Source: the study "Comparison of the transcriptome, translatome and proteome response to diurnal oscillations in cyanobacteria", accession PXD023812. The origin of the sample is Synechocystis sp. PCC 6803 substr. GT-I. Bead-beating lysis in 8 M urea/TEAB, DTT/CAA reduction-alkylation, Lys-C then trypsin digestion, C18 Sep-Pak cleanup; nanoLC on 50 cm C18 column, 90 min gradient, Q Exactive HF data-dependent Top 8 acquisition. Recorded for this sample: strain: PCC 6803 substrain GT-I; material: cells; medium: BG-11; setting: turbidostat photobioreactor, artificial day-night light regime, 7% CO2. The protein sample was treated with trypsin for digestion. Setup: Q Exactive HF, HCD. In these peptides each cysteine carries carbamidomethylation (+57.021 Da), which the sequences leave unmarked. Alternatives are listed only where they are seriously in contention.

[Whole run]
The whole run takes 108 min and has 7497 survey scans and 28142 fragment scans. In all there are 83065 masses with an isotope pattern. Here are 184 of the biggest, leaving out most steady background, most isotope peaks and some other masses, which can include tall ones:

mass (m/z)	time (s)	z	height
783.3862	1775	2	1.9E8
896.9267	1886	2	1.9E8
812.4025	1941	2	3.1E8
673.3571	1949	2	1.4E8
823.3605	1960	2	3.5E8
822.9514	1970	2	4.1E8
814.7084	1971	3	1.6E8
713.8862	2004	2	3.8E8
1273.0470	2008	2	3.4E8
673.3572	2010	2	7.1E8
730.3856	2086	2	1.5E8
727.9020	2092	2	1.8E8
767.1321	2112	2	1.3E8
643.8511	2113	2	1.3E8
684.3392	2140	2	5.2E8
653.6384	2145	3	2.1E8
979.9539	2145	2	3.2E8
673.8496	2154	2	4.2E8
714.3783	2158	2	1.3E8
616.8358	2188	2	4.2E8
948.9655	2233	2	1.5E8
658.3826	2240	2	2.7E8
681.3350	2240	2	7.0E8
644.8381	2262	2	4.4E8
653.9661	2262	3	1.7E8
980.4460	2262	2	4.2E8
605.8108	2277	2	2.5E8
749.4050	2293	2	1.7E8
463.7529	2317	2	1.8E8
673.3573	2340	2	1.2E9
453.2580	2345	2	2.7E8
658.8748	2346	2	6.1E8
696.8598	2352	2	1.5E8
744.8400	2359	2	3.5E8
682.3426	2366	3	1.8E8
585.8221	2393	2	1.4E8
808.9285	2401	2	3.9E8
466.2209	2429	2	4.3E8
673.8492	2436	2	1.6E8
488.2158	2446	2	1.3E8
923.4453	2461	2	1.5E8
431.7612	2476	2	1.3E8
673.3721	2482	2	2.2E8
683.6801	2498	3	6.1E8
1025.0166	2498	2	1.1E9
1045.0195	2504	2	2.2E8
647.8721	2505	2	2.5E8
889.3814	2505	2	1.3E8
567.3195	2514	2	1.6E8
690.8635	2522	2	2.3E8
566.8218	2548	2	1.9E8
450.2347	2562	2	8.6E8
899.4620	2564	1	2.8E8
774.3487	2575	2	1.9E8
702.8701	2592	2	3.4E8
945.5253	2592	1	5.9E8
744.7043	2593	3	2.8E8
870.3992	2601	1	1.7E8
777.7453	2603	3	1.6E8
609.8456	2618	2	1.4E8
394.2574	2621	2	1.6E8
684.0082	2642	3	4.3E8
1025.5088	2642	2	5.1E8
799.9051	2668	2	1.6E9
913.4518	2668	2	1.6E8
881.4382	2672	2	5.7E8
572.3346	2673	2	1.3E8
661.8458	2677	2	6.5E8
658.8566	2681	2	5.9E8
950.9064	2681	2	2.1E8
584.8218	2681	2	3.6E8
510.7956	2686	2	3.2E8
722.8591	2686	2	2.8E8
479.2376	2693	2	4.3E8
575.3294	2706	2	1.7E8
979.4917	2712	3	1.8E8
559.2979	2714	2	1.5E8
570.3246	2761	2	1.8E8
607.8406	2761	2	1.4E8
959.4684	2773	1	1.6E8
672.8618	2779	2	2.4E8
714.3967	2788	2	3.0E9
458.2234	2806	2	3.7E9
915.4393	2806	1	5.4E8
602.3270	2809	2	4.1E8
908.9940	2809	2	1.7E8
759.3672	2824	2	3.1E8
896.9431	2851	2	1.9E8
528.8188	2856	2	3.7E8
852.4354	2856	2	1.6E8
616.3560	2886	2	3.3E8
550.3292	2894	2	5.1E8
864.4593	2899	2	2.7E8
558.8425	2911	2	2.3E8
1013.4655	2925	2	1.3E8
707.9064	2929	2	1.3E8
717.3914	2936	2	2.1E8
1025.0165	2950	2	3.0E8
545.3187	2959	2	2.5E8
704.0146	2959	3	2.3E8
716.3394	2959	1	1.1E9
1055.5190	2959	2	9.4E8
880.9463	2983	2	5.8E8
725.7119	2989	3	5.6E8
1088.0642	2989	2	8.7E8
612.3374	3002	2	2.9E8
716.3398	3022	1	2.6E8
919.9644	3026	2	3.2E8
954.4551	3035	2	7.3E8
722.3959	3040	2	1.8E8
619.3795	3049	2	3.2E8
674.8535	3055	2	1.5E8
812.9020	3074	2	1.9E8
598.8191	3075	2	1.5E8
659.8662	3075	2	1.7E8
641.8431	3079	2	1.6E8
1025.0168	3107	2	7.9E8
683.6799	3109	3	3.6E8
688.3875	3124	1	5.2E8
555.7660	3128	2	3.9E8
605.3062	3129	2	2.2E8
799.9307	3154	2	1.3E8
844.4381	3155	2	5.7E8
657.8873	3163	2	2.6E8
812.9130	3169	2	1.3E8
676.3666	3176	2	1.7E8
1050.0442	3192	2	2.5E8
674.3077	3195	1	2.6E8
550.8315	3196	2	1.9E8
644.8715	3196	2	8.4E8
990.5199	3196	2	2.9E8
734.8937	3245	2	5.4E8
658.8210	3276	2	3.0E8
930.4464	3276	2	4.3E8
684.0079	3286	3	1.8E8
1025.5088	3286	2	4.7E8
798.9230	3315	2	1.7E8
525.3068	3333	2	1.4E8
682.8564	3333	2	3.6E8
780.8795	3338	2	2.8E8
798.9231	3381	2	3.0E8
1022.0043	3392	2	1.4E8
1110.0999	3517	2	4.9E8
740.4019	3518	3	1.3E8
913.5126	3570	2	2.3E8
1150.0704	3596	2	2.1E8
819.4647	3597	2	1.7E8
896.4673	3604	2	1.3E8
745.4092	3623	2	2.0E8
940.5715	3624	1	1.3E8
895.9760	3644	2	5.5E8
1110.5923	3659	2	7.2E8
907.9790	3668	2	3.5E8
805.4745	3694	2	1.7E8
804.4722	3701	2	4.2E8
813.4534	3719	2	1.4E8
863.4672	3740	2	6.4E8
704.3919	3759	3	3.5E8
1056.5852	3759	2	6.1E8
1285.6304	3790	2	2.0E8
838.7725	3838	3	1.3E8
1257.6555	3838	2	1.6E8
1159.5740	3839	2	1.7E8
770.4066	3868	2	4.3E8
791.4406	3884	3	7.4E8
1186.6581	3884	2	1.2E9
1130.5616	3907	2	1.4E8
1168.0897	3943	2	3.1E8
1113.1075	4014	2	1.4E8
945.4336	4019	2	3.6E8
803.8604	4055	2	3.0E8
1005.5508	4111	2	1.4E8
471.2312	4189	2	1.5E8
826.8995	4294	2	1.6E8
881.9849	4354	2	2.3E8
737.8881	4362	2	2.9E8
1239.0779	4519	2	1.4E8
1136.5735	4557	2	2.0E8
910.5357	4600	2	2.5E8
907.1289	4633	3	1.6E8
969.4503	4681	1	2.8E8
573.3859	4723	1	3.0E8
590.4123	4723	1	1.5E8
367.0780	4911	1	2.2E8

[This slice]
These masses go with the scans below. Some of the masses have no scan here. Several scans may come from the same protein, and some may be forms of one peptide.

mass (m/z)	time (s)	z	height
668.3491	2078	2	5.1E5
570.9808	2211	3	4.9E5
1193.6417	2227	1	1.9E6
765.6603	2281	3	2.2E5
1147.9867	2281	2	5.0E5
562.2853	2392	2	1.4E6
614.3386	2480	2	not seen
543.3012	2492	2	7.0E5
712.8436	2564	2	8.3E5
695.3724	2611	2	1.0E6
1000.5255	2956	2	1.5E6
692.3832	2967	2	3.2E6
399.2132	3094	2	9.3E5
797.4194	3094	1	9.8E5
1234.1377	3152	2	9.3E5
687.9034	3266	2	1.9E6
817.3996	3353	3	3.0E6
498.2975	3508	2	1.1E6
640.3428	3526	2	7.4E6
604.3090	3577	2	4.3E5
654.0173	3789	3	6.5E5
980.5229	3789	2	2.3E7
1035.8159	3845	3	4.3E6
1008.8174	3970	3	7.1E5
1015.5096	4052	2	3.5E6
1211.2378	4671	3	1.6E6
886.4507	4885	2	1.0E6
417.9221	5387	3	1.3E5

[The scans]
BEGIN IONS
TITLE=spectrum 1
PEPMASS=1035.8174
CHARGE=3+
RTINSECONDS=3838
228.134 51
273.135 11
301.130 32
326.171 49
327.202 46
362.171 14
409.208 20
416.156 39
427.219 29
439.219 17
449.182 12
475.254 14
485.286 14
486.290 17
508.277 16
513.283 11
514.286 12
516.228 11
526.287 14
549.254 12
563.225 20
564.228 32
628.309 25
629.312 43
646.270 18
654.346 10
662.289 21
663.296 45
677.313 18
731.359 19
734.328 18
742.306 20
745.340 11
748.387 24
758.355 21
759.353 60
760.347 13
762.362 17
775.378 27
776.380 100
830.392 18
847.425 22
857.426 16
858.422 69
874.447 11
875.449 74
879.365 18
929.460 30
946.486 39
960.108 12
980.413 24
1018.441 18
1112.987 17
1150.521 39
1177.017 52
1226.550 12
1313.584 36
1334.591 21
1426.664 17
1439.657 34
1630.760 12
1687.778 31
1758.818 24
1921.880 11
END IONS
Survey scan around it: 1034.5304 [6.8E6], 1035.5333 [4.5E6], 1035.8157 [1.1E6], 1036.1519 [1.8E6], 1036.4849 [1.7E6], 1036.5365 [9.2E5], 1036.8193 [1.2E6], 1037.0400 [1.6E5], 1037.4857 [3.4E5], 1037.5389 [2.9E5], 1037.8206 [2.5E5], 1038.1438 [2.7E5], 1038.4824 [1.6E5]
ID: VQPIDTVGAGDMYAGGFLYGLTHGMDYEK
Reliability: near certain, 99%
Other candidates: none close
Protein: Uncharacterized sugar kinase slr0537 (slr0537, Q55480)
Assignments: 228.134 is b2, 326.171 is internal-PID, 427.219 is internal-PIDT, 439.219 is y3, 526.287 is internal-PIDTV, 654.346 is b6, 742.306 is y6, 879.365 is y7, 960.108 is y27+++, 980.413 is y8, 1018.441 is y18-NH3++, 1112.987 is y20++, 1150.521 is y10, 1177.017 is y22++, 1226.550 is y23++, 1313.584 is y11, 1334.591 is y25++, 1426.664 is y12, 1439.657 is y27++, 1630.760 is y14, 1687.778 is y15, 1758.818 is y16, 1921.880 is y17

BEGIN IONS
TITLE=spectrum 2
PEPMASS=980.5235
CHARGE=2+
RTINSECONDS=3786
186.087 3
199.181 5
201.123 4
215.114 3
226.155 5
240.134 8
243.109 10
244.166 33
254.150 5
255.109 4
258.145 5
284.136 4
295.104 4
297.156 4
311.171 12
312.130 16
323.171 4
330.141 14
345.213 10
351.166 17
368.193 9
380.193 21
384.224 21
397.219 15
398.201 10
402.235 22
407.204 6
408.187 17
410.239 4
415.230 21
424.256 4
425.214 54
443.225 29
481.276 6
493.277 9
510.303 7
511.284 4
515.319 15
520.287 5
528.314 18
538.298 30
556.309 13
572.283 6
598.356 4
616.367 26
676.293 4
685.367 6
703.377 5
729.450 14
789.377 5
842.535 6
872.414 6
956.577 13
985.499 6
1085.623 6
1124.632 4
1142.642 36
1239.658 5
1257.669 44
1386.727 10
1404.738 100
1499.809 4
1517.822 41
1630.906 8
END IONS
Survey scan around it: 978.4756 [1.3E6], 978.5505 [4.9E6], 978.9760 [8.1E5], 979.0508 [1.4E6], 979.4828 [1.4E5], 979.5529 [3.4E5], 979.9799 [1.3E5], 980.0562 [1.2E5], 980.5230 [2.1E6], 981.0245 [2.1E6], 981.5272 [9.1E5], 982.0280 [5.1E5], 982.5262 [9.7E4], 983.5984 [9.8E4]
ID: GGAGSLIFDGENLLTIGTPK
Reliability: near certain, 99%
Other candidates: none close
Protein: Uncharacterized sugar kinase slr0537 (slr0537, Q55480)
Assignments: 186.087 is b3, 201.123 is internal-SL, 215.114 is a4, 226.155 is y2-H2O, 240.134 is internal-GSL-H2O, 243.109 is b4, 244.166 is y2, 258.145 is internal-GSL, 312.130 is b5-H2O, 330.141 is b5, 345.213 is y3, 384.224 is y4-H2O, 402.235 is y4, 415.230 is a6, 425.214 is b6-H2O, 443.225 is b6, 515.319 is y5, 528.314 is a7, 538.298 is b7-H2O, 556.309 is b7, 598.356 is y6-H2O, 616.367 is y6, 685.367 is b8-H2O, 703.377 is b8, 729.450 is y7, 842.535 is y8, 956.577 is y9, 1085.623 is y10, 1124.632 is y11-H2O, 1142.642 is y11, 1239.658 is y12-H2O, 1257.669 is y12, 1386.727 is y13-H2O, 1404.738 is y13, 1499.809 is y14-H2O, 1517.822 is y14, 1630.906 is y15

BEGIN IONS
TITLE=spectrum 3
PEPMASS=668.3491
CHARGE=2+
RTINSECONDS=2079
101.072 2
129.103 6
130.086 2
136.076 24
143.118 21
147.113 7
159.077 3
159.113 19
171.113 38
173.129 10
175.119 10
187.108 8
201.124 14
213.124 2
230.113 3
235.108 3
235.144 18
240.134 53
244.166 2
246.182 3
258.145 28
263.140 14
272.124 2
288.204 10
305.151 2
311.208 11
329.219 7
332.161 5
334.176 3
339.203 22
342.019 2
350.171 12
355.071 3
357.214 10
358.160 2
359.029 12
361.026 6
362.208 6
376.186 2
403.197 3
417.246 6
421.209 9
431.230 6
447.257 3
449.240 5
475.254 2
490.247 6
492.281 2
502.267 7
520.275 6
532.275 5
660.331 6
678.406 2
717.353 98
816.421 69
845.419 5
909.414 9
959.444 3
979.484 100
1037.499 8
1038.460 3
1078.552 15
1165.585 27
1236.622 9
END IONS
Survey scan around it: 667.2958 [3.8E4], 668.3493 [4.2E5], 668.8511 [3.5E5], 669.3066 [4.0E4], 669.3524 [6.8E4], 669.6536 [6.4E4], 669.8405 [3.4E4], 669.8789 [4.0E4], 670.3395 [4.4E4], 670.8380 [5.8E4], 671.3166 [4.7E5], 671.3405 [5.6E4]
ID: VASVYVGQN[Deamidated]EIR
Reliability: near certain, 98%
Other candidates: none close
Protein: ATP-dependent zinc metalloprotease FtsH 4 (ftsH4, P73437)
Assignments: 101.072 is Q immonium, 136.076 is Y immonium, 143.118 is a2, 159.077 is internal-AS, 159.113 is internal-SV-CO, 171.113 is b2, 175.119 is y1, 187.108 is internal-SV, 235.144 is internal-VY-CO, 240.134 is b3-H2O, 258.145 is b3, 263.140 is internal-VY, 288.204 is y2, 329.219 is a4, 339.203 is b4-H2O, 350.171 is y6-H2O++, 357.214 is b4, 358.160 is internal-N[Deamidated]EI, 362.208 is internal-VYV, 417.246 is y3, 421.209 is internal-ASVY, 449.240 is internal-SVYV, 490.247 is y8++, 492.281 is a5, 502.267 is b5-H2O, 520.275 is b5, 532.275 is y4, 660.331 is y5, 717.353 is y6, 816.421 is y7, 979.484 is y8, 1078.552 is y9, 1165.585 is y10, 1236.622 is y11

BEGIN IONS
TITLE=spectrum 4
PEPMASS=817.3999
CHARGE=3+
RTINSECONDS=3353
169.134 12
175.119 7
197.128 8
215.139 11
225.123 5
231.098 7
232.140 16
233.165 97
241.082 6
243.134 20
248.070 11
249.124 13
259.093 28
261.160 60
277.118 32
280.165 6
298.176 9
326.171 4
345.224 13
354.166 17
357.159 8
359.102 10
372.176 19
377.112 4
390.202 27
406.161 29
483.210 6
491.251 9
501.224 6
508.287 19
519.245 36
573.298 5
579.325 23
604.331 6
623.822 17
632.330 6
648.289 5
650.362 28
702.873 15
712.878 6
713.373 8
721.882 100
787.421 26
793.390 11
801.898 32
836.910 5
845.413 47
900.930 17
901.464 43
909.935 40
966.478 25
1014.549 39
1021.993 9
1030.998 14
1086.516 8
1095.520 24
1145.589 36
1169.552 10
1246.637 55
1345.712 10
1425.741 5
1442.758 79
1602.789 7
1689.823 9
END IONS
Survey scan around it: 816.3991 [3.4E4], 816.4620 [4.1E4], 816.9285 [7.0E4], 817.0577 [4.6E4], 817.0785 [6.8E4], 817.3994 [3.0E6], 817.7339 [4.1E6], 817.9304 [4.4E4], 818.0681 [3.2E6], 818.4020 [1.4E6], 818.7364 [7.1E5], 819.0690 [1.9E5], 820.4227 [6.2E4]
ID: IFEELESCPVTMLNHAAYLGR
Reliability: near certain, 99%
Other candidates: none close
Protein: Slr0651 protein (slr0651, P74560)
Assignments: 169.134 is internal-PV-CO, 175.119 is y1, 197.128 is internal-PV, 215.139 is internal-EL-CO, 225.123 is internal-EL-H2O, 231.098 is internal-EE-CO, 232.140 is y2, 233.165 is a2, 241.082 is internal-EE-H2O, 243.134 is internal-EL, 248.070 is internal-SC, 249.124 is internal-FE-CO, 259.093 is internal-EE, 261.160 is b2, 277.118 is internal-FE, 280.165 is internal-PVT-H2O, 298.176 is internal-PVT, 345.224 is y3, 354.166 is internal-EEL-H2O, 357.159 is internal-CPV, 359.102 is internal-ESC-H2O, 372.176 is internal-EEL, 377.112 is internal-ESC, 390.202 is b3, 406.161 is internal-FEE, 491.251 is a4, 508.287 is y4, 519.245 is b4, 573.298 is y10++, 579.325 is y5, 604.331 is a5, 623.822 is y11++, 632.330 is b5, 650.362 is y6, 712.878 is y13-H2O++, 713.373 is y13-NH3++, 721.882 is y13++, 787.421 is y7, 793.390 is y14-NH3++, 801.898 is y14++, 845.413 is y15++, 901.464 is y8, 909.935 is y16++, 966.478 is y17++, 1014.549 is y9, 1021.993 is y18-H2O++, 1030.998 is y18++, 1086.516 is y19-H2O++, 1095.520 is y19++, 1145.589 is y10, 1246.637 is y11, 1345.712 is y12, 1425.741 is y13-NH3, 1442.758 is y13, 1602.789 is y14, 1689.823 is y15

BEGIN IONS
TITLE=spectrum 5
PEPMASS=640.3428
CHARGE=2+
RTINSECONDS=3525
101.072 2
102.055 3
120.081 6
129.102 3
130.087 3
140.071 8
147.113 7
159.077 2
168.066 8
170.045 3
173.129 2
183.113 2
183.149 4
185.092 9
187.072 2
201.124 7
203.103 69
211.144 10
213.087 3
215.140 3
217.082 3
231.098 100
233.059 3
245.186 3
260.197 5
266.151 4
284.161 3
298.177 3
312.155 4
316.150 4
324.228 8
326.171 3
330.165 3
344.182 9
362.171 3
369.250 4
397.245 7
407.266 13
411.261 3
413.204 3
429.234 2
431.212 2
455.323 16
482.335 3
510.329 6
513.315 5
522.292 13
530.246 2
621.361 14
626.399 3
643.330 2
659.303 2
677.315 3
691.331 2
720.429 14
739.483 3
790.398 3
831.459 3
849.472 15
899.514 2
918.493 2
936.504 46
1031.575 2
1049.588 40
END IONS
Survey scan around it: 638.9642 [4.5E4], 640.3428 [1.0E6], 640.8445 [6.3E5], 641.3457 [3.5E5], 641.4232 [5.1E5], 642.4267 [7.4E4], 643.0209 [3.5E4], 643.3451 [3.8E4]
ID: TELSEVVDFLK
Reliability: near certain, 99%
Other candidates: none close
Protein: ATP-dependent zinc metalloprotease FtsH 4 (ftsH4, P73437)
Assignments: 102.055 is E immonium, 120.081 is F immonium, 129.102 is y1-H2O, 130.087 is y1-NH3, 147.113 is y1, 173.129 is internal-LS-CO, 183.113 is internal-LS-H2O, 201.124 is internal-LS, 203.103 is a2, 213.087 is b2-H2O, 217.082 is internal-SE, 231.098 is b2, 260.197 is y2, 312.155 is internal-ELS-H2O, 316.150 is internal-SEV, 326.171 is b3-H2O, 330.165 is internal-ELS, 344.182 is b3, 362.171 is internal-VDF, 407.266 is y3, 413.204 is b4-H2O, 429.234 is internal-LSEV, 431.212 is b4, 522.292 is y4, 621.361 is y5, 720.429 is y6, 831.459 is y7-H2O, 849.472 is y7, 918.493 is y8-H2O, 936.504 is y8, 1031.575 is y9-H2O, 1049.588 is y9

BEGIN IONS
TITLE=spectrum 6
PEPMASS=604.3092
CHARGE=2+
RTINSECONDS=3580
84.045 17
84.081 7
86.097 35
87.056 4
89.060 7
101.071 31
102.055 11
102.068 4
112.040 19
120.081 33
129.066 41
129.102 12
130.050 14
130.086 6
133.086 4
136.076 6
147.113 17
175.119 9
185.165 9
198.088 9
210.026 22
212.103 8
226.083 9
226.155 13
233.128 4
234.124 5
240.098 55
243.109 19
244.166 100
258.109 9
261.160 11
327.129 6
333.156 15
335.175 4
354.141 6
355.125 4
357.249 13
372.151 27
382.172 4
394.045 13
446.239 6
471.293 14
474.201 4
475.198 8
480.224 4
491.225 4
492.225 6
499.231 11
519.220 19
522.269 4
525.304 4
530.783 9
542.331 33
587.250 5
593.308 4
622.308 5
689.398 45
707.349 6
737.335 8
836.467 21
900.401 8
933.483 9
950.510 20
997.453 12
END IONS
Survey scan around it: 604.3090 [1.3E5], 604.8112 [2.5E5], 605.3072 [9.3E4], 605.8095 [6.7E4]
ID: [Acetyl]-SQNFFANLPK
Reliability: near certain, 99%
Other candidates: none close
Protein: Slr0708 protein (slr0708, Q55972)
Assignments: 84.045 is Q-NH3 immonium, 84.081 is K-NH3 immonium, 86.097 is L/I immonium, 87.056 is N immonium, 101.071 is Q immonium, 102.055 is a1, 120.081 is F immonium, 129.102 is y1-H2O, 130.050 is b1, 130.086 is y1-NH3, 147.113 is y1, 226.155 is y2-H2O, 240.098 is b2-H2O, 243.109 is internal-QN, 244.166 is y2, 258.109 is b2, 333.156 is internal-FAN, 354.141 is b3-H2O, 355.125 is b3-NH3, 357.249 is y3, 372.151 is b3, 446.239 is internal-FANL, 471.293 is y4, 480.224 is internal-NFFA, 491.225 is a4, 519.220 is b4, 525.304 is y5-NH3, 542.331 is y5, 689.398 is y6, 836.467 is y7, 933.483 is y8-NH3, 950.510 is y8

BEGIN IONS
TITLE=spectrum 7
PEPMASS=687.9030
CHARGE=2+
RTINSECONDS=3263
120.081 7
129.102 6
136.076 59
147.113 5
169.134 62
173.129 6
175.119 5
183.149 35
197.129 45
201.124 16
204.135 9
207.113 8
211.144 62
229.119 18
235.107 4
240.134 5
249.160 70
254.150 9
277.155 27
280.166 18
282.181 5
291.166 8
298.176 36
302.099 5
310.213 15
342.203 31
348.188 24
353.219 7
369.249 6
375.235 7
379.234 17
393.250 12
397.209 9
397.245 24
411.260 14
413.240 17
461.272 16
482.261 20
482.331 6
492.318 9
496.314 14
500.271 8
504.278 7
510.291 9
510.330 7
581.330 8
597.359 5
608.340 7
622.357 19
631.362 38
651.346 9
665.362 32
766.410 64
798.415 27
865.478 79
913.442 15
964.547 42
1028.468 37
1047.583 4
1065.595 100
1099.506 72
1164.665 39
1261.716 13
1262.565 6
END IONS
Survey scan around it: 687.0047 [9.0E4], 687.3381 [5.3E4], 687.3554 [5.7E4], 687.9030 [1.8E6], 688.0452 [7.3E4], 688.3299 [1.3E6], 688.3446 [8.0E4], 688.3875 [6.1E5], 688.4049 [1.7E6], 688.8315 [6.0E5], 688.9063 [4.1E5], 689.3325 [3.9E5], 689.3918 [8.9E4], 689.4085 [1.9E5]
ID: IPVTVVTGFLGSGK
Reliability: near certain, 99%
Other candidates: none close
Protein: CobW protein (cobW, Q55822)
Assignments: 120.081 is F immonium, 129.102 is y1-H2O, 147.113 is y1, 169.134 is internal-PV-CO, 173.129 is internal-VT-CO, 183.149 is a2, 197.129 is internal-PV, 201.124 is internal-VT, 204.135 is y2, 211.144 is b2, 280.166 is internal-PVT-H2O, 291.166 is y3, 298.176 is internal-PVT, 310.213 is b3, 348.188 is y4, 393.250 is b4-H2O, 397.245 is internal-PVTV, 411.260 is b4, 461.272 is y5, 482.331 is a5, 492.318 is b5-H2O, 496.314 is internal-PVTVV, 510.330 is b5, 597.359 is internal-PVTVVT, 608.340 is y6, 622.357 is y13-H2O++, 631.362 is y13++, 665.362 is y7, 766.410 is y8, 865.478 is y9, 964.547 is y10, 1047.583 is y11-H2O, 1065.595 is y11, 1164.665 is y12, 1261.716 is y13

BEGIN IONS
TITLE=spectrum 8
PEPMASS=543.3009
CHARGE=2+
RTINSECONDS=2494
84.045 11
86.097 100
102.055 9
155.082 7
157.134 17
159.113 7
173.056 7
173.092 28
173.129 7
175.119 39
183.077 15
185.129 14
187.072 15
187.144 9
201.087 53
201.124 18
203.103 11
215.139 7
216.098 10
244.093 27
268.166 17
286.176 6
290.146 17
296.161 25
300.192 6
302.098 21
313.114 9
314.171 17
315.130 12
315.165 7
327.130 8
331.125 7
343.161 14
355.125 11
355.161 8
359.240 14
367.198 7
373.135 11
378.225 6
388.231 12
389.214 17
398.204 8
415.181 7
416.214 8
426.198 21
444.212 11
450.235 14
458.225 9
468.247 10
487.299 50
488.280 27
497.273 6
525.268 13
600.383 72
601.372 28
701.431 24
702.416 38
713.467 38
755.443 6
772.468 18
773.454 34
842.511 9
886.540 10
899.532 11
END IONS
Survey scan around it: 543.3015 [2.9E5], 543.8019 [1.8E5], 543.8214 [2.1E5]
ID: AN[Deamidated]GEIIQALR
Reliability: near certain, 98%
Other candidates: none close
Protein: 8-oxo-dGTP diphosphatase (mutT, P72658)
Assignments: 84.045 is E-H2O immonium, 86.097 is L/I immonium, 102.055 is E immonium, 175.119 is y1, 187.072 is b2, 216.098 is a3, 244.093 is b3, 302.098 is internal-N[Deamidated]GE, 355.125 is b4-H2O, 359.240 is y3, 373.135 is b4, 415.181 is internal-N[Deamidated]GEI, 487.299 is y4, 600.383 is y5, 713.467 is y6, 842.511 is y7, 899.532 is y8

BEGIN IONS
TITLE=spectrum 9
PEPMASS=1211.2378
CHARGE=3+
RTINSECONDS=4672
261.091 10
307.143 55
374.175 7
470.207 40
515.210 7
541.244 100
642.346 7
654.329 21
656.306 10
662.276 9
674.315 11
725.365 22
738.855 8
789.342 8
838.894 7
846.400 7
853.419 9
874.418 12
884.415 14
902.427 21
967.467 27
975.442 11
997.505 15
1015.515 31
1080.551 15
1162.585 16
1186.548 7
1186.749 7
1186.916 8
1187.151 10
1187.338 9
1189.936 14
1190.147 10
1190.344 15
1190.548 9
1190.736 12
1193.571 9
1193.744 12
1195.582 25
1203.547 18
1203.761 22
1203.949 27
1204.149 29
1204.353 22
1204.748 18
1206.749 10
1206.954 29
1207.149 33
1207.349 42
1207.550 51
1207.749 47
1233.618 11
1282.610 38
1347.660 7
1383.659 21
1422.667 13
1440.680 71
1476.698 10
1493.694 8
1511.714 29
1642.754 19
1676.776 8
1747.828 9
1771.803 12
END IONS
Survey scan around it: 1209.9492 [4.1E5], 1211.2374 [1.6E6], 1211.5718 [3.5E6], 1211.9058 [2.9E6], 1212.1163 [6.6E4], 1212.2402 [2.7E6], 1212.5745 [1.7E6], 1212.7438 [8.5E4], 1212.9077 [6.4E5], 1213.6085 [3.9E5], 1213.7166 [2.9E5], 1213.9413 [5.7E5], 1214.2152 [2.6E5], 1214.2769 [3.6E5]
ID: EMLGSGVDLLFANEAEALEMAGTSDLNQAIAYCK
Reliability: near certain, 99%
Other candidates: none close
Protein: Uncharacterized sugar kinase slr0537 (slr0537, Q55480)
Assignments: 261.091 is b2, 307.143 is y2, 374.175 is b3, 470.207 is y3, 541.244 is y4, 654.329 is y5, 656.306 is b7-H2O, 674.315 is b7, 725.365 is y6, 789.342 is b8, 853.419 is y7, 884.415 is b9-H2O, 902.427 is b9, 967.467 is y8, 997.505 is b10-H2O, 1015.515 is b10, 1080.551 is y9, 1162.585 is b11, 1195.582 is y10, 1233.618 is b12, 1282.610 is y11, 1347.660 is b13, 1383.659 is y12, 1422.667 is y13-H2O, 1440.680 is y13, 1476.698 is b14, 1493.694 is y14-H2O, 1511.714 is y14, 1642.754 is y15, 1676.776 is b16, 1747.828 is b17, 1771.803 is y16

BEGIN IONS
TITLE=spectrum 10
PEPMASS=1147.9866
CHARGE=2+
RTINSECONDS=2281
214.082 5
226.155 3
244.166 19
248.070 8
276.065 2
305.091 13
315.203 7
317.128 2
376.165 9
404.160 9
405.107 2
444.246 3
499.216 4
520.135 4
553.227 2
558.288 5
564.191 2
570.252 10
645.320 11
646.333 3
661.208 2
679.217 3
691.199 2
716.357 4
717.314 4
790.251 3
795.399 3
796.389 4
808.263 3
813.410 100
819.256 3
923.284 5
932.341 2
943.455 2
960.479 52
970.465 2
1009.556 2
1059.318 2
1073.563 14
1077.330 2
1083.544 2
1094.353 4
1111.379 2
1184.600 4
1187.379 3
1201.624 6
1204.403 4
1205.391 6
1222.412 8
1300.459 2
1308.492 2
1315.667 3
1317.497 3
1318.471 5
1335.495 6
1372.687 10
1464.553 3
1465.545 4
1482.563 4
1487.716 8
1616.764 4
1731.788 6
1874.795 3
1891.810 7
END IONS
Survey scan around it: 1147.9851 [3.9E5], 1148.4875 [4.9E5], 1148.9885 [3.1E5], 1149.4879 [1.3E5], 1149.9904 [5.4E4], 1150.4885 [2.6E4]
ID: SCGVCDEDGNQIFPASNEAPK
Reliability: near certain, 99%
Other candidates: none close
Protein: CobW protein (cobW, Q55822)
Assignments: 226.155 is y2-H2O, 244.166 is y2, 248.070 is b2, 276.065 is internal-CD, 305.091 is b3, 315.203 is y3, 317.128 is internal-CGV, 376.165 is a4, 404.160 is b4, 405.107 is internal-CDE, 444.246 is y4, 499.216 is internal-PASNE, 520.135 is internal-CDED, 558.288 is y5, 564.191 is b5, 570.252 is internal-PASNEA, 645.320 is y6, 661.208 is b6-H2O, 679.217 is b6, 716.357 is y7, 790.251 is b7-H2O, 795.399 is y8-H2O, 796.389 is y8-NH3, 808.263 is b7, 813.410 is y8, 923.284 is b8, 943.455 is y9-NH3, 960.479 is y9, 1073.563 is y10, 1077.330 is b10-NH3, 1094.353 is b10, 1184.600 is y11-NH3, 1201.624 is y11, 1204.403 is b11-H2O, 1205.391 is b11-NH3, 1222.412 is b11, 1315.667 is y12, 1318.471 is b12-NH3, 1335.495 is b12, 1372.687 is y13, 1464.553 is b13-H2O, 1465.545 is b13-NH3, 1482.563 is b13, 1487.716 is y14, 1616.764 is y15, 1731.788 is y16, 1874.795 is y17-NH3, 1891.810 is y17

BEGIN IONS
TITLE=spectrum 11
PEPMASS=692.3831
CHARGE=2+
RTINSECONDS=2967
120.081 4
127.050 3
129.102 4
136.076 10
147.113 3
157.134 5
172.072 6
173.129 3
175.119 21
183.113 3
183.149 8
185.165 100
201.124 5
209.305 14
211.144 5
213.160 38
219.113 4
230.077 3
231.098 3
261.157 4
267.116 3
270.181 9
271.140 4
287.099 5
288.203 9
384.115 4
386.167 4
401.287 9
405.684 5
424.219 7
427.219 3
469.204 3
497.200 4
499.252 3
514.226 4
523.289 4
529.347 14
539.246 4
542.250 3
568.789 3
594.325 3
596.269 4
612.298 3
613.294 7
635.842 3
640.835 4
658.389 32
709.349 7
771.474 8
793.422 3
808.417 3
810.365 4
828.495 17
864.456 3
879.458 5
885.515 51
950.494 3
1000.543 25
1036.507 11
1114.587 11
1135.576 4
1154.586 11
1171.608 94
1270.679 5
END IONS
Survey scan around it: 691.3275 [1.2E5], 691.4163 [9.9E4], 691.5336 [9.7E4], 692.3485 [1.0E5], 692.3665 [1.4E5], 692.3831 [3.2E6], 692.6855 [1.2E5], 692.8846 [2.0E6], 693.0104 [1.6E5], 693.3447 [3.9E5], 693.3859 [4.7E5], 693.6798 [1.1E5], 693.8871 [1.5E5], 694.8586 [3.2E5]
ID: LVGNDGGIEQLLR
Reliability: near certain, 99%
Other candidates: none close
Protein: Slr0869 protein (slr0869, P73765)
Assignments: 172.072 is internal-GN, 175.119 is y1, 185.165 is a2, 213.160 is b2, 230.077 is internal-ND, 270.181 is b3, 271.140 is internal-VGN, 287.099 is internal-GND, 288.203 is y2, 386.167 is internal-VGND, 401.287 is y3, 499.252 is b5, 529.347 is y4, 539.246 is b6-NH3, 596.269 is b7-NH3, 613.294 is b7, 635.842 is y12++, 658.389 is y5, 709.349 is b8-NH3, 771.474 is y6, 828.495 is y7, 885.515 is y8, 1000.543 is y9, 1114.587 is y10, 1154.586 is y11-NH3, 1171.608 is y11, 1270.679 is y12

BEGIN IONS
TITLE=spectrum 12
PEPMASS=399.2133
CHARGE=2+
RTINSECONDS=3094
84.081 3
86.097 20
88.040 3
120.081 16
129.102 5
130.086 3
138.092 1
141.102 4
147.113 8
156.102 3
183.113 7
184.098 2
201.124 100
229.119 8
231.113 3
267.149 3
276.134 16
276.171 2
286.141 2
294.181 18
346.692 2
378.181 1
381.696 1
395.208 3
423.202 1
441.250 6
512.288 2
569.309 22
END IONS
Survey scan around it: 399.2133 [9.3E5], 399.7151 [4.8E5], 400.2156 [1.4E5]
ID: DLGAFFK
Reliability: near certain, 99%
Other candidates: none close
Protein: Slr1116 protein (slr1116, P72629)
Assignments: 84.081 is K-NH3 immonium, 86.097 is L/I immonium, 88.040 is a1, 120.081 is F immonium, 129.102 is y1-H2O, 130.086 is y1-NH3, 147.113 is y1, 201.124 is a2, 229.119 is b2, 276.134 is internal-GAF, 276.171 is y2-H2O, 286.141 is b3, 294.181 is y2, 423.202 is internal-GAFF, 441.250 is y3, 512.288 is y4, 569.309 is y5

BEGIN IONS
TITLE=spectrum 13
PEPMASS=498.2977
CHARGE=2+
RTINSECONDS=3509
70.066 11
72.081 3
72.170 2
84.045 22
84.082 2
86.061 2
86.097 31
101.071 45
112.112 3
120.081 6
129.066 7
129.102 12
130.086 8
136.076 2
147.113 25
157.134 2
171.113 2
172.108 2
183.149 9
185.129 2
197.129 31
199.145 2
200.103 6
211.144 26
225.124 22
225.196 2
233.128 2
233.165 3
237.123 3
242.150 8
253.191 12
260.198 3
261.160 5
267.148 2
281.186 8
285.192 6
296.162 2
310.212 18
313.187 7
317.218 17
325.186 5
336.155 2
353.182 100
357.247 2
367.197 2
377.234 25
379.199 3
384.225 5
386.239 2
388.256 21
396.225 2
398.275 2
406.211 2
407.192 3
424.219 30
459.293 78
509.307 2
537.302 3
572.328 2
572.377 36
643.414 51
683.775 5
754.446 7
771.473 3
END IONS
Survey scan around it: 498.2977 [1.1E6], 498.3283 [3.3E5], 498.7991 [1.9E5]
ID: [Gln->pyro-Glu]-QLQAIAAGLK
Reliability: near certain, 99%
Other candidates: none close
Protein: Probable septum site-determining protein MinC (minC, Q55901)
Assignments: 84.045 is a1, 84.082 is K-NH3 immonium, 86.097 is L/I immonium, 101.071 is Q immonium, 129.066 is internal-AG, 129.102 is y1-H2O, 130.086 is y1-NH3, 147.113 is y1, 157.134 is internal-AI-CO, 171.113 is internal-GL, 172.108 is internal-QA-CO, 185.129 is internal-AI, 197.129 is a2, 200.103 is internal-QA, 225.124 is b2, 242.150 is internal-LQ, 260.198 is y2, 313.187 is internal-LQA, 317.218 is y3, 325.186 is a3, 336.155 is b3-NH3, 353.182 is b3, 384.225 is internal-QAIA, 386.239 is y8++, 388.256 is y4, 396.225 is a4, 406.211 is b4-H2O, 407.192 is b4-NH3, 424.219 is b4, 459.293 is y5, 509.307 is a5, 537.302 is b5, 572.377 is y6, 643.414 is y7, 754.446 is y8-NH3, 771.473 is y8

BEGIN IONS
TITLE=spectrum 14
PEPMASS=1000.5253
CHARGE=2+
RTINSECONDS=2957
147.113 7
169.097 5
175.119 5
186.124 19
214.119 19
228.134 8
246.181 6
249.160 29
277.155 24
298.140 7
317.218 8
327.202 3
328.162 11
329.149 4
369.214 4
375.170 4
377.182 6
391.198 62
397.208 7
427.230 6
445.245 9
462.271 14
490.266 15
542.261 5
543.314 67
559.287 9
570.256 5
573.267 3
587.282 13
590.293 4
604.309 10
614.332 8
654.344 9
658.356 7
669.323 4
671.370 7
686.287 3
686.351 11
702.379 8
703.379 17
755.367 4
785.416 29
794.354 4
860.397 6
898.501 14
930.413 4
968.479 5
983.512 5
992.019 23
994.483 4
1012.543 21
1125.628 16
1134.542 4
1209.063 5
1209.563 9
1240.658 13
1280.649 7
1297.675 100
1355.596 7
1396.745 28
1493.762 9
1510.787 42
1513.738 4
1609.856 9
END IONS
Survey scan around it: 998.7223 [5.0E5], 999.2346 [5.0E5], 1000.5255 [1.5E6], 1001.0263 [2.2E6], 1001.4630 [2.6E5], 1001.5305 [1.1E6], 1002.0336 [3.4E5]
ID: YLNVNVGDLNINQPEAVK
Reliability: near certain, 99%
Other candidates: none close
Protein: Slr0869 protein (slr0869, P73765)
Assignments: 147.113 is y1, 186.124 is internal-NV-CO, 214.119 is internal-NV, 228.134 is internal-LN, 246.181 is y2, 249.160 is a2, 277.155 is b2, 298.140 is internal-PEA, 317.218 is y3, 327.202 is internal-LNV, 328.162 is internal-NVN, 391.198 is b3, 397.208 is internal-PEAV, 427.230 is internal-NVNV, 462.271 is a4, 490.266 is b4, 543.314 is y5, 587.282 is b5-NH3, 604.309 is b5, 654.344 is y6-NH3, 671.370 is y6, 686.351 is b6-NH3, 703.379 is b6, 785.416 is y7, 898.501 is y8, 992.019 is precursor-NH3++, 1012.543 is y9, 1125.628 is y10, 1240.658 is y11, 1280.649 is y12-NH3, 1297.675 is y12, 1396.745 is y13, 1493.762 is y14-NH3, 1510.787 is y14, 1609.856 is y15

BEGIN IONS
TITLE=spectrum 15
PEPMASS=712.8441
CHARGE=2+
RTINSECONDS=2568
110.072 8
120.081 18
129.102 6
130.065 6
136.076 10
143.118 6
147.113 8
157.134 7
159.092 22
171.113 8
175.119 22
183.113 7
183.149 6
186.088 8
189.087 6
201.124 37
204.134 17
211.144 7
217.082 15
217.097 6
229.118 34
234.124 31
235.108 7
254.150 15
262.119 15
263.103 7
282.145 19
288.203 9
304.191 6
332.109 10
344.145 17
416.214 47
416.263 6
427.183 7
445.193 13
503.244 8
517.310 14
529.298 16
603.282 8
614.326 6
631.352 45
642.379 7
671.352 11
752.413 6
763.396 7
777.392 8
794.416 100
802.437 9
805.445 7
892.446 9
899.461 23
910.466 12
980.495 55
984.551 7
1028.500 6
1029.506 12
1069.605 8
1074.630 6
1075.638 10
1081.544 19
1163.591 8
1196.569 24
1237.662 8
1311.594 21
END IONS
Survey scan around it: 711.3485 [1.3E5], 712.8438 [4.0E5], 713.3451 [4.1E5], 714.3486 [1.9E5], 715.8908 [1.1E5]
ID: IDDTWYNTQLR
Reliability: near certain, 99%
Other candidates: none close
Protein: Slr0869 protein (slr0869, P73765)
Assignments: 136.076 is Y immonium, 159.092 is W immonium, 175.119 is y1, 189.087 is internal-DT-CO, 201.124 is a2, 217.082 is internal-DT, 229.118 is b2, 288.203 is y2, 332.109 is internal-DDT, 344.145 is b3, 416.263 is y3, 427.183 is b4-H2O, 445.193 is b4, 517.310 is y4, 614.326 is y5-NH3, 631.352 is y5, 777.392 is y6-NH3, 794.416 is y6, 980.495 is y7, 1081.544 is y8, 1196.569 is y9, 1311.594 is y10

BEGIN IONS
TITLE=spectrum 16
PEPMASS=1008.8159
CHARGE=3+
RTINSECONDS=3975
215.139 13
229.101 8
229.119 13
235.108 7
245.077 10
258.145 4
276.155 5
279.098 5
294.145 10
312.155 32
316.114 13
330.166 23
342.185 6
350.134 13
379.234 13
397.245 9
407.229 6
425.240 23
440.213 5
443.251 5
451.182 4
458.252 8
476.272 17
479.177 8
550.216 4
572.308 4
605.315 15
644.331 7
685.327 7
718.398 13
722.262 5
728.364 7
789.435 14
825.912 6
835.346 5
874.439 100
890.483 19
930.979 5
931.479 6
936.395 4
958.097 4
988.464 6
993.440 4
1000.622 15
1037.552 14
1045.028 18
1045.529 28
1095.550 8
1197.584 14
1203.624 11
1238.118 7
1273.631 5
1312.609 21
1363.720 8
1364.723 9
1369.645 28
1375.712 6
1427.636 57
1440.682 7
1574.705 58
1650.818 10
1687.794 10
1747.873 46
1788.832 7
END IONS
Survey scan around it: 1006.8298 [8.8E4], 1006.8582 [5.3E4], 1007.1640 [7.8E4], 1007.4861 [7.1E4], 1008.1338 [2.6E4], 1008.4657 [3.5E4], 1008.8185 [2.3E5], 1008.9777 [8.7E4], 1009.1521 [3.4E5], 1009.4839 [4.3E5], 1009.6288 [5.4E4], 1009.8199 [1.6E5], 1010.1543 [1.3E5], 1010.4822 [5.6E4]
ID: AYDEAN[Deamidated]GITPMLPPLAPFHSQEWPWR
Reliability: very likely, 95%
Other candidates: none close
Protein: Slr0708 protein (slr0708, Q55972)
Assignments: 235.108 is b2, 316.114 is internal-DEA, 342.185 is internal-PML, 350.134 is b3, 379.234 is internal-PPLA, 451.182 is a4, 458.252 is y3, 479.177 is b4, 550.216 is b5, 644.331 is y4, 685.327 is y10++, 722.262 is b7, 825.912 is y13++, 835.346 is b8, 874.439 is y14++, 930.979 is y15++, 931.479 is y15++ M+1, 936.395 is b9, 988.464 is y7, 1045.028 is y17++, 1045.529 is y17++ M+1, 1095.550 is y18++, 1238.118 is y21++, 1273.631 is y22++, 1369.645 is y10, 1440.682 is y11, 1650.818 is y13, 1747.873 is y14

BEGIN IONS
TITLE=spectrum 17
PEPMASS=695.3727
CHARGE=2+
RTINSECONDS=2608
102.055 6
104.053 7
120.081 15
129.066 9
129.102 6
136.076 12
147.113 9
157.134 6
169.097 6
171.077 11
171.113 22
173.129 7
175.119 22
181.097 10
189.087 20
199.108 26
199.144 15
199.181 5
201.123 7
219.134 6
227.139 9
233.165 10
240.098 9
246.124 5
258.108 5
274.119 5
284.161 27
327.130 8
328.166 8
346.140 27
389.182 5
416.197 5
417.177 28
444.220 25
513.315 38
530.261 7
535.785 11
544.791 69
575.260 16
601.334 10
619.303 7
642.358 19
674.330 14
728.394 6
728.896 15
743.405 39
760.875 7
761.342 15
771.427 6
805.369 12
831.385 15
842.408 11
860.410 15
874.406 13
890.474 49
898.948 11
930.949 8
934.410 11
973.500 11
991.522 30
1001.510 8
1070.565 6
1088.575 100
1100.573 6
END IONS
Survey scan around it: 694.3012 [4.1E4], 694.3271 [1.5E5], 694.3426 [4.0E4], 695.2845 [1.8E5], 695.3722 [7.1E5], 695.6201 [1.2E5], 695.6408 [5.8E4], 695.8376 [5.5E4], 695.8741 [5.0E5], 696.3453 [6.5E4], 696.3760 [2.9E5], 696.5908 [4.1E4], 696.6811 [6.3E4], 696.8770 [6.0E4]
ID: TSLPTFTEPIQR
Reliability: near certain, 99%
Other candidates: none close
Protein: Slr0592 protein (slr0592, P74735)
Assignments: 102.055 is E immonium, 120.081 is F immonium, 171.077 is b2-H2O, 171.113 is internal-PT-CO, 173.129 is internal-SL-CO, 175.119 is y1, 181.097 is internal-PT-H2O, 189.087 is b2, 199.108 is internal-PT, 201.123 is internal-SL, 284.161 is b3-H2O, 513.315 is y4, 535.785 is y9-H2O++, 544.791 is y9++, 601.334 is y10++, 642.358 is y5, 743.405 is y6, 890.474 is y7, 991.522 is y8, 1070.565 is y9-H2O, 1088.575 is y9

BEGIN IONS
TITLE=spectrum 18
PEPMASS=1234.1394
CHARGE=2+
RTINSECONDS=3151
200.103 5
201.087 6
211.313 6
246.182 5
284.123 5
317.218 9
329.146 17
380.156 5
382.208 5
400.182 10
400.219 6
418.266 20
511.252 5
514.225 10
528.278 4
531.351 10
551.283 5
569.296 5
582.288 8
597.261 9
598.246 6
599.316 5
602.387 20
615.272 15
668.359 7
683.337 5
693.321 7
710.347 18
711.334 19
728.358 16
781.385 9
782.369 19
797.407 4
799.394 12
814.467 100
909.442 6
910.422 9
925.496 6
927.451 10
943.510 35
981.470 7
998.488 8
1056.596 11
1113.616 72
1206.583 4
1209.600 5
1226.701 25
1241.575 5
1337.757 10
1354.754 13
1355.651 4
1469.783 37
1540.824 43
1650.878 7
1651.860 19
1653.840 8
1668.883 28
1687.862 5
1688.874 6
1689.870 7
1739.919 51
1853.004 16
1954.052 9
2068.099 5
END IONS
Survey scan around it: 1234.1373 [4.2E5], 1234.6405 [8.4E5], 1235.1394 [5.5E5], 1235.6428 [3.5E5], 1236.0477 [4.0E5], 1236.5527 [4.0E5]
ID: AEQANTLAQADQLGLEPDALTAVK
Reliability: near certain, 99%
Other candidates: none close
Protein: Slr0708 protein (slr0708, Q55972)
Assignments: 200.103 is internal-QA, 201.087 is b2, 246.182 is y2, 284.123 is internal-PDA, 317.218 is y3, 329.146 is b3, 400.182 is b4, 400.219 is internal-ANTL, 418.266 is y4, 514.225 is b5, 531.351 is y5, 569.296 is internal-PDALTA, 597.261 is b6-H2O, 598.246 is b6-NH3, 602.387 is y6, 615.272 is b6, 710.347 is b7-H2O, 711.334 is b7-NH3, 728.358 is b7, 781.385 is b8-H2O, 782.369 is b8-NH3, 799.394 is b8, 814.467 is y8, 909.442 is b9-H2O, 910.422 is b9-NH3, 925.496 is y9-H2O, 927.451 is b9, 943.510 is y9, 981.470 is b10-NH3, 998.488 is b10, 1056.596 is y10, 1113.616 is y11, 1226.701 is y12, 1241.575 is b12, 1354.754 is y13, 1469.783 is y14, 1540.824 is y15, 1650.878 is y16-H2O, 1651.860 is y16-NH3, 1668.883 is y16, 1739.919 is y17, 1853.004 is y18, 1954.052 is y19, 2068.099 is y20

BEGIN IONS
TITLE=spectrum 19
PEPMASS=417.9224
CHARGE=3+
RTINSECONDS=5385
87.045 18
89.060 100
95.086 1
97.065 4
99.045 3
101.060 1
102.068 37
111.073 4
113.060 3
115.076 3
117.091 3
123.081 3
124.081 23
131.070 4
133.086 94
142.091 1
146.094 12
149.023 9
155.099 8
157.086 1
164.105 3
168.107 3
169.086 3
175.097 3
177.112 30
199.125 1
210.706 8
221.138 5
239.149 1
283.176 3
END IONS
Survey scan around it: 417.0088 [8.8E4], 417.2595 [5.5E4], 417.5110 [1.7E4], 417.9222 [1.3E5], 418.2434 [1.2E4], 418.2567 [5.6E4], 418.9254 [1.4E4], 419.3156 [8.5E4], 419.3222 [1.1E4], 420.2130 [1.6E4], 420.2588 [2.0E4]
ID: AAPLIRVEQVR
Reliability: toss-up, 45%
Other candidates: other (toss-up, 55%)
Protein: DNA polymerase III subunit (dnaX and dnaZ, P74389), if the peptide is right
Assignments: nothing assigned

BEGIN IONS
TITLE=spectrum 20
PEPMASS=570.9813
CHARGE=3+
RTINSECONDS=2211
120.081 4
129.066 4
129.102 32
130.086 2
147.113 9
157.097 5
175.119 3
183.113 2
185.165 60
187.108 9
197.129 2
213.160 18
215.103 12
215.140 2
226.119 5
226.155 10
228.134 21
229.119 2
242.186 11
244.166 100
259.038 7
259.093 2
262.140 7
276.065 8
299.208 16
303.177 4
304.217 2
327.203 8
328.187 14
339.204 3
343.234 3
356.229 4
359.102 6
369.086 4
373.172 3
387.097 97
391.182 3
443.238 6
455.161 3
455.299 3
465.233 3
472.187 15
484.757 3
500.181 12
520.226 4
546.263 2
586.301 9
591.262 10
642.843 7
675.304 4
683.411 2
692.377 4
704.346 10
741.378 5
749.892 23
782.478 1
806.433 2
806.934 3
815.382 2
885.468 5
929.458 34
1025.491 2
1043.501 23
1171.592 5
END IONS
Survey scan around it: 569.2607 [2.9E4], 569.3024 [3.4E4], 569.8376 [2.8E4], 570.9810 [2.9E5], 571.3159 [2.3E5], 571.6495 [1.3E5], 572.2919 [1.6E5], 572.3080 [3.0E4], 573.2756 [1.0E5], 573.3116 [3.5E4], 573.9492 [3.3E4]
ID: VIDVLKNPQLAEEDK
Reliability: near certain, 99%
Other candidates: none close
Protein: Circadian clock oscillator protein KaiB1 (kaiB1, P74645)
Assignments: 129.102 is y1-H2O, 130.086 is y1-NH3, 147.113 is y1, 185.165 is a2, 213.160 is b2, 262.140 is y2, 328.187 is b3, 339.204 is internal-PQL, 356.229 is internal-LKN, 373.172 is y3-H2O, 391.182 is y3, 455.299 is internal-VLKN, 465.233 is y8++, 520.226 is y4, 586.301 is y10++, 591.262 is y5, 642.843 is y11++, 692.377 is y12++, 704.346 is y6, 741.378 is y13-NH3++, 749.892 is y13++, 782.478 is b7, 806.433 is y14++, 806.934 is y14++ M+1, 815.382 is y7-NH3, 929.458 is y8, 1025.491 is y9-H2O, 1043.501 is y9, 1171.592 is y10

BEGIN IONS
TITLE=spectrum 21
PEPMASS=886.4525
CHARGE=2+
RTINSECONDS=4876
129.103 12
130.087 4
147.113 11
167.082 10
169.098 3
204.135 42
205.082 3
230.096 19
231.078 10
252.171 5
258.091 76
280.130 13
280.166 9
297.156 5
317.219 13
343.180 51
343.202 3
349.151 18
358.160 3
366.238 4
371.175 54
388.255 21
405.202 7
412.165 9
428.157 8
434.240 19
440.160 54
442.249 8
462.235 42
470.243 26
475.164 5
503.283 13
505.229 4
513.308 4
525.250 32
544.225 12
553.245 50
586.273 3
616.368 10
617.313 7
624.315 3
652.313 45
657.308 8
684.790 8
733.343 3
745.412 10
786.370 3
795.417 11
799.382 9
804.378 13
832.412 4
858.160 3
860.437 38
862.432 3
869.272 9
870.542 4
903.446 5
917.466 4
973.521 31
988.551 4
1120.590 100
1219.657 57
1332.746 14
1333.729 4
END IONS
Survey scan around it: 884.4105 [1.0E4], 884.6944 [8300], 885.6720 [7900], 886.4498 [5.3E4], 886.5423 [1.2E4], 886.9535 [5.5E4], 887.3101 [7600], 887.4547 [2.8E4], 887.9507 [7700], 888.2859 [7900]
ID: [Gln->pyro-Glu]-QAPCIVFIDELDAIGK
Reliability: near certain, 99%
Other candidates: none close
Protein: ATP-dependent zinc metalloprotease FtsH 4 (ftsH4, P73437)
Assignments: 129.103 is y1-H2O, 130.087 is y1-NH3, 147.113 is y1, 169.098 is internal-AP, 204.135 is y2, 230.096 is internal-PC-CO, 258.091 is internal-PC, 280.130 is b3, 317.219 is y3, 358.160 is internal-IDE, 371.175 is internal-PCI, 388.255 is y4, 412.165 is a4, 440.160 is b4, 470.243 is internal-PCIV, 503.283 is y5, 505.229 is internal-FIDE, 525.250 is a5, 553.245 is b5, 616.368 is y6, 617.313 is internal-PCIVF, 624.315 is a6, 652.313 is b6, 745.412 is y7, 795.417 is y14++, 799.382 is b7, 860.437 is y8, 973.521 is y9, 1120.590 is y10, 1219.657 is y11, 1332.746 is y12

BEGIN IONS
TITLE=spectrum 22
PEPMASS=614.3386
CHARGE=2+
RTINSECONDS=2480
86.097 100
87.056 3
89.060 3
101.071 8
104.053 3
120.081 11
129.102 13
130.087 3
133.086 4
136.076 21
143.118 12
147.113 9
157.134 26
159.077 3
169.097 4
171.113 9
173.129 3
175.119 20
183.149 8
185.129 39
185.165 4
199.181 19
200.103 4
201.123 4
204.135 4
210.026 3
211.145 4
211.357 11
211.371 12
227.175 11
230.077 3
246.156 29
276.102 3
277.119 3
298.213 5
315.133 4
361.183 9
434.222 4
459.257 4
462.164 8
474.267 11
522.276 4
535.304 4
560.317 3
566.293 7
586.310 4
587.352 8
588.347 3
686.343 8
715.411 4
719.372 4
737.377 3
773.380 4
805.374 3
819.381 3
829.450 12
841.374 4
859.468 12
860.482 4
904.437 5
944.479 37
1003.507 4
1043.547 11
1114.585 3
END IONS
ID: LAVN[Deamidated]NQLLDAR
Reliability: near certain, 98%
Other candidates: none close
Protein: Probable septum site-determining protein MinC (minC, Q55901)
Assignments: 86.097 is L/I immonium, 87.056 is N immonium, 101.071 is Q immonium, 143.118 is internal-AV-CO, 157.134 is a2, 171.113 is internal-AV, 175.119 is y1, 185.129 is b2, 199.181 is internal-LL-CO, 227.175 is internal-LL, 230.077 is internal-N[Deamidated]N, 246.156 is y2, 361.183 is y3, 474.267 is y4, 522.276 is y9++, 587.352 is y5, 715.411 is y6, 737.377 is b7-NH3, 829.450 is y7, 944.479 is y8, 1043.547 is y9, 1114.585 is y10

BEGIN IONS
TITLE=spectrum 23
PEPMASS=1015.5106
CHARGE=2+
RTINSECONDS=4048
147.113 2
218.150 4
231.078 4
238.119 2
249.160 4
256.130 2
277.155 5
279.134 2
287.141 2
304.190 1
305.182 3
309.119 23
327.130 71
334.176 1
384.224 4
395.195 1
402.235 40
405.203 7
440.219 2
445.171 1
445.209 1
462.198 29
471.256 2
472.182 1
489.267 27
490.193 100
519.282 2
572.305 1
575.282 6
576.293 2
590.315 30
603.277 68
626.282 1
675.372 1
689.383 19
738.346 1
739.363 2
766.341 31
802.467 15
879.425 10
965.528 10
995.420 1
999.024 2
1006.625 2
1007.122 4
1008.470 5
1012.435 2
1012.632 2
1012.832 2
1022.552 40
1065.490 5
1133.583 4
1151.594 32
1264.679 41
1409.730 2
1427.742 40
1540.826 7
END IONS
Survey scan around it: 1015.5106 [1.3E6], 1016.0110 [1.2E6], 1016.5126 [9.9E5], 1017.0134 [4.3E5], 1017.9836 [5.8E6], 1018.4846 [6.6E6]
ID: [Gln->pyro-Glu]-QSQYLYLEGYLVTSPSAK
Reliability: near certain, 99%
Other candidates: none close
Protein: Uncharacterized sugar kinase slr0537 (slr0537, Q55480)
Assignments: 147.113 is y1, 218.150 is y2, 238.119 is internal-PSA-H2O, 249.160 is internal-YL-CO, 256.130 is internal-PSA, 277.155 is internal-YL, 305.182 is y3, 309.119 is b3-H2O, 327.130 is b3, 334.176 is internal-GYL, 384.224 is y4-H2O, 402.235 is y4, 440.219 is internal-YLY, 462.198 is a4, 471.256 is y5-H2O, 472.182 is b4-H2O, 489.267 is y5, 490.193 is b4, 519.282 is internal-LYLE, 572.305 is y6-H2O, 575.282 is a5, 590.315 is y6, 603.277 is b5, 689.383 is y7, 738.346 is a6, 766.341 is b6, 802.467 is y8, 879.425 is b7, 965.528 is y9, 1008.470 is b8, 1022.552 is y10, 1065.490 is b9, 1133.583 is y11-H2O, 1151.594 is y11, 1264.679 is y12, 1409.730 is y13-H2O, 1427.742 is y13, 1540.826 is y14

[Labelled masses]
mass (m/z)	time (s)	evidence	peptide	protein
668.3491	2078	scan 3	VASVYVGQN[Deamidated]EIR	ftsH4
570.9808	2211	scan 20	VIDVLKNPQLAEEDK	kaiB1
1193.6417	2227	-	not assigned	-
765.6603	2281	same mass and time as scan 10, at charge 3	SCGVCDEDGNQIFPASNEAPK	cobW
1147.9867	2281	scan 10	SCGVCDEDGNQIFPASNEAPK	cobW
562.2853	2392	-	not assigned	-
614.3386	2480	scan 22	LAVN[Deamidated]NQLLDAR	minC
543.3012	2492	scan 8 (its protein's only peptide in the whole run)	AN[Deamidated]GEIIQALR	mutT (rests on one peptide)
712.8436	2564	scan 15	IDDTWYNTQLR	Slr0869 protein (P73765)
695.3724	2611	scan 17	TSLPTFTEPIQR	Slr0592 protein (P74735)
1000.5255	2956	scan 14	YLNVNVGDLNINQPEAVK	Slr0869 protein (P73765)
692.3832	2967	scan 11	LVGNDGGIEQLLR	Slr0869 protein (P73765)
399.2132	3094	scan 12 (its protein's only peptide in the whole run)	DLGAFFK	Slr1116 protein (P72629) (rests on one peptide)
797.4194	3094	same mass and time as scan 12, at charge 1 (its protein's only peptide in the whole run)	DLGAFFK	Slr1116 protein (P72629) (rests on one peptide)
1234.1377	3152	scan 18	AEQANTLAQADQLGLEPDALTAVK	Slr0708 protein (Q55972)
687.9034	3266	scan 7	IPVTVVTGFLGSGK	cobW
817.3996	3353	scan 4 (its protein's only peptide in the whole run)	IFEELESCPVTMLNHAAYLGR	Slr0651 protein (P74560) (rests on one peptide)
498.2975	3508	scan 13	[Gln->pyro-Glu]-QLQAIAAGLK	minC
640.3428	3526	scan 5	TELSEVVDFLK	ftsH4
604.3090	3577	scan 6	[Acetyl]-SQNFFANLPK	Slr0708 protein (Q55972)
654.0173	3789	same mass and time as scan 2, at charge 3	GGAGSLIFDGENLLTIGTPK	slr0537
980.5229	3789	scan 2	GGAGSLIFDGENLLTIGTPK	slr0537
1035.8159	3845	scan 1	VQPIDTVGAGDMYAGGFLYGLTHGMDYEK	slr0537
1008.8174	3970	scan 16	AYDEAN[Deamidated]GITPMLPPLAPFHSQEWPWR	Slr0708 protein (Q55972)
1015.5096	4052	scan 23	[Gln->pyro-Glu]-QSQYLYLEGYLVTSPSAK	slr0537
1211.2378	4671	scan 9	EMLGSGVDLLFANEAEALEMAGTSDLNQAIAYCK	slr0537
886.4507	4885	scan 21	[Gln->pyro-Glu]-QAPCIVFIDELDAIGK	ftsH4
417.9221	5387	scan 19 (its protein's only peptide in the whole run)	AAPLIRVEQVR (only a guess)	dnaX and dnaZ, if the peptide is right (rests on one peptide)

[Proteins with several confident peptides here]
- Scans 1, 2, 9 and 23: 4 peptides of Uncharacterized sugar kinase slr0537 (slr0537, Q55480). These scans cover residues 153-170, 206-239 and 250-298 of its 333 residues.
- Scans 3, 5 and 21: 3 peptides of ATP-dependent zinc metalloprotease FtsH 4 (ftsH4, P73437). These scans cover residues 56-67, 184-194 and 265-280 of its 628 residues.
- Scans 6, 16 and 18: 3 peptides of Slr0708 protein (slr0708, Q55972). These scans cover residues 2-11, 154-177 and 358-383 of its 402 residues.
- Scans 7 and 10: 2 peptides of CobW protein (cobW, Q55822). These scans cover residues 4-17 and 52-72 of its 352 residues.
- Scans 11, 14 and 15: 3 peptides of Slr0869 protein (slr0869, P73765). These scans cover residues 118-135, 298-308 and 610-622 of its 812 residues.
- Scans 13 and 22: 2 peptides of Probable septum site-determining protein MinC (minC, Q55901). These scans cover residues 67-87 of its 247 residues.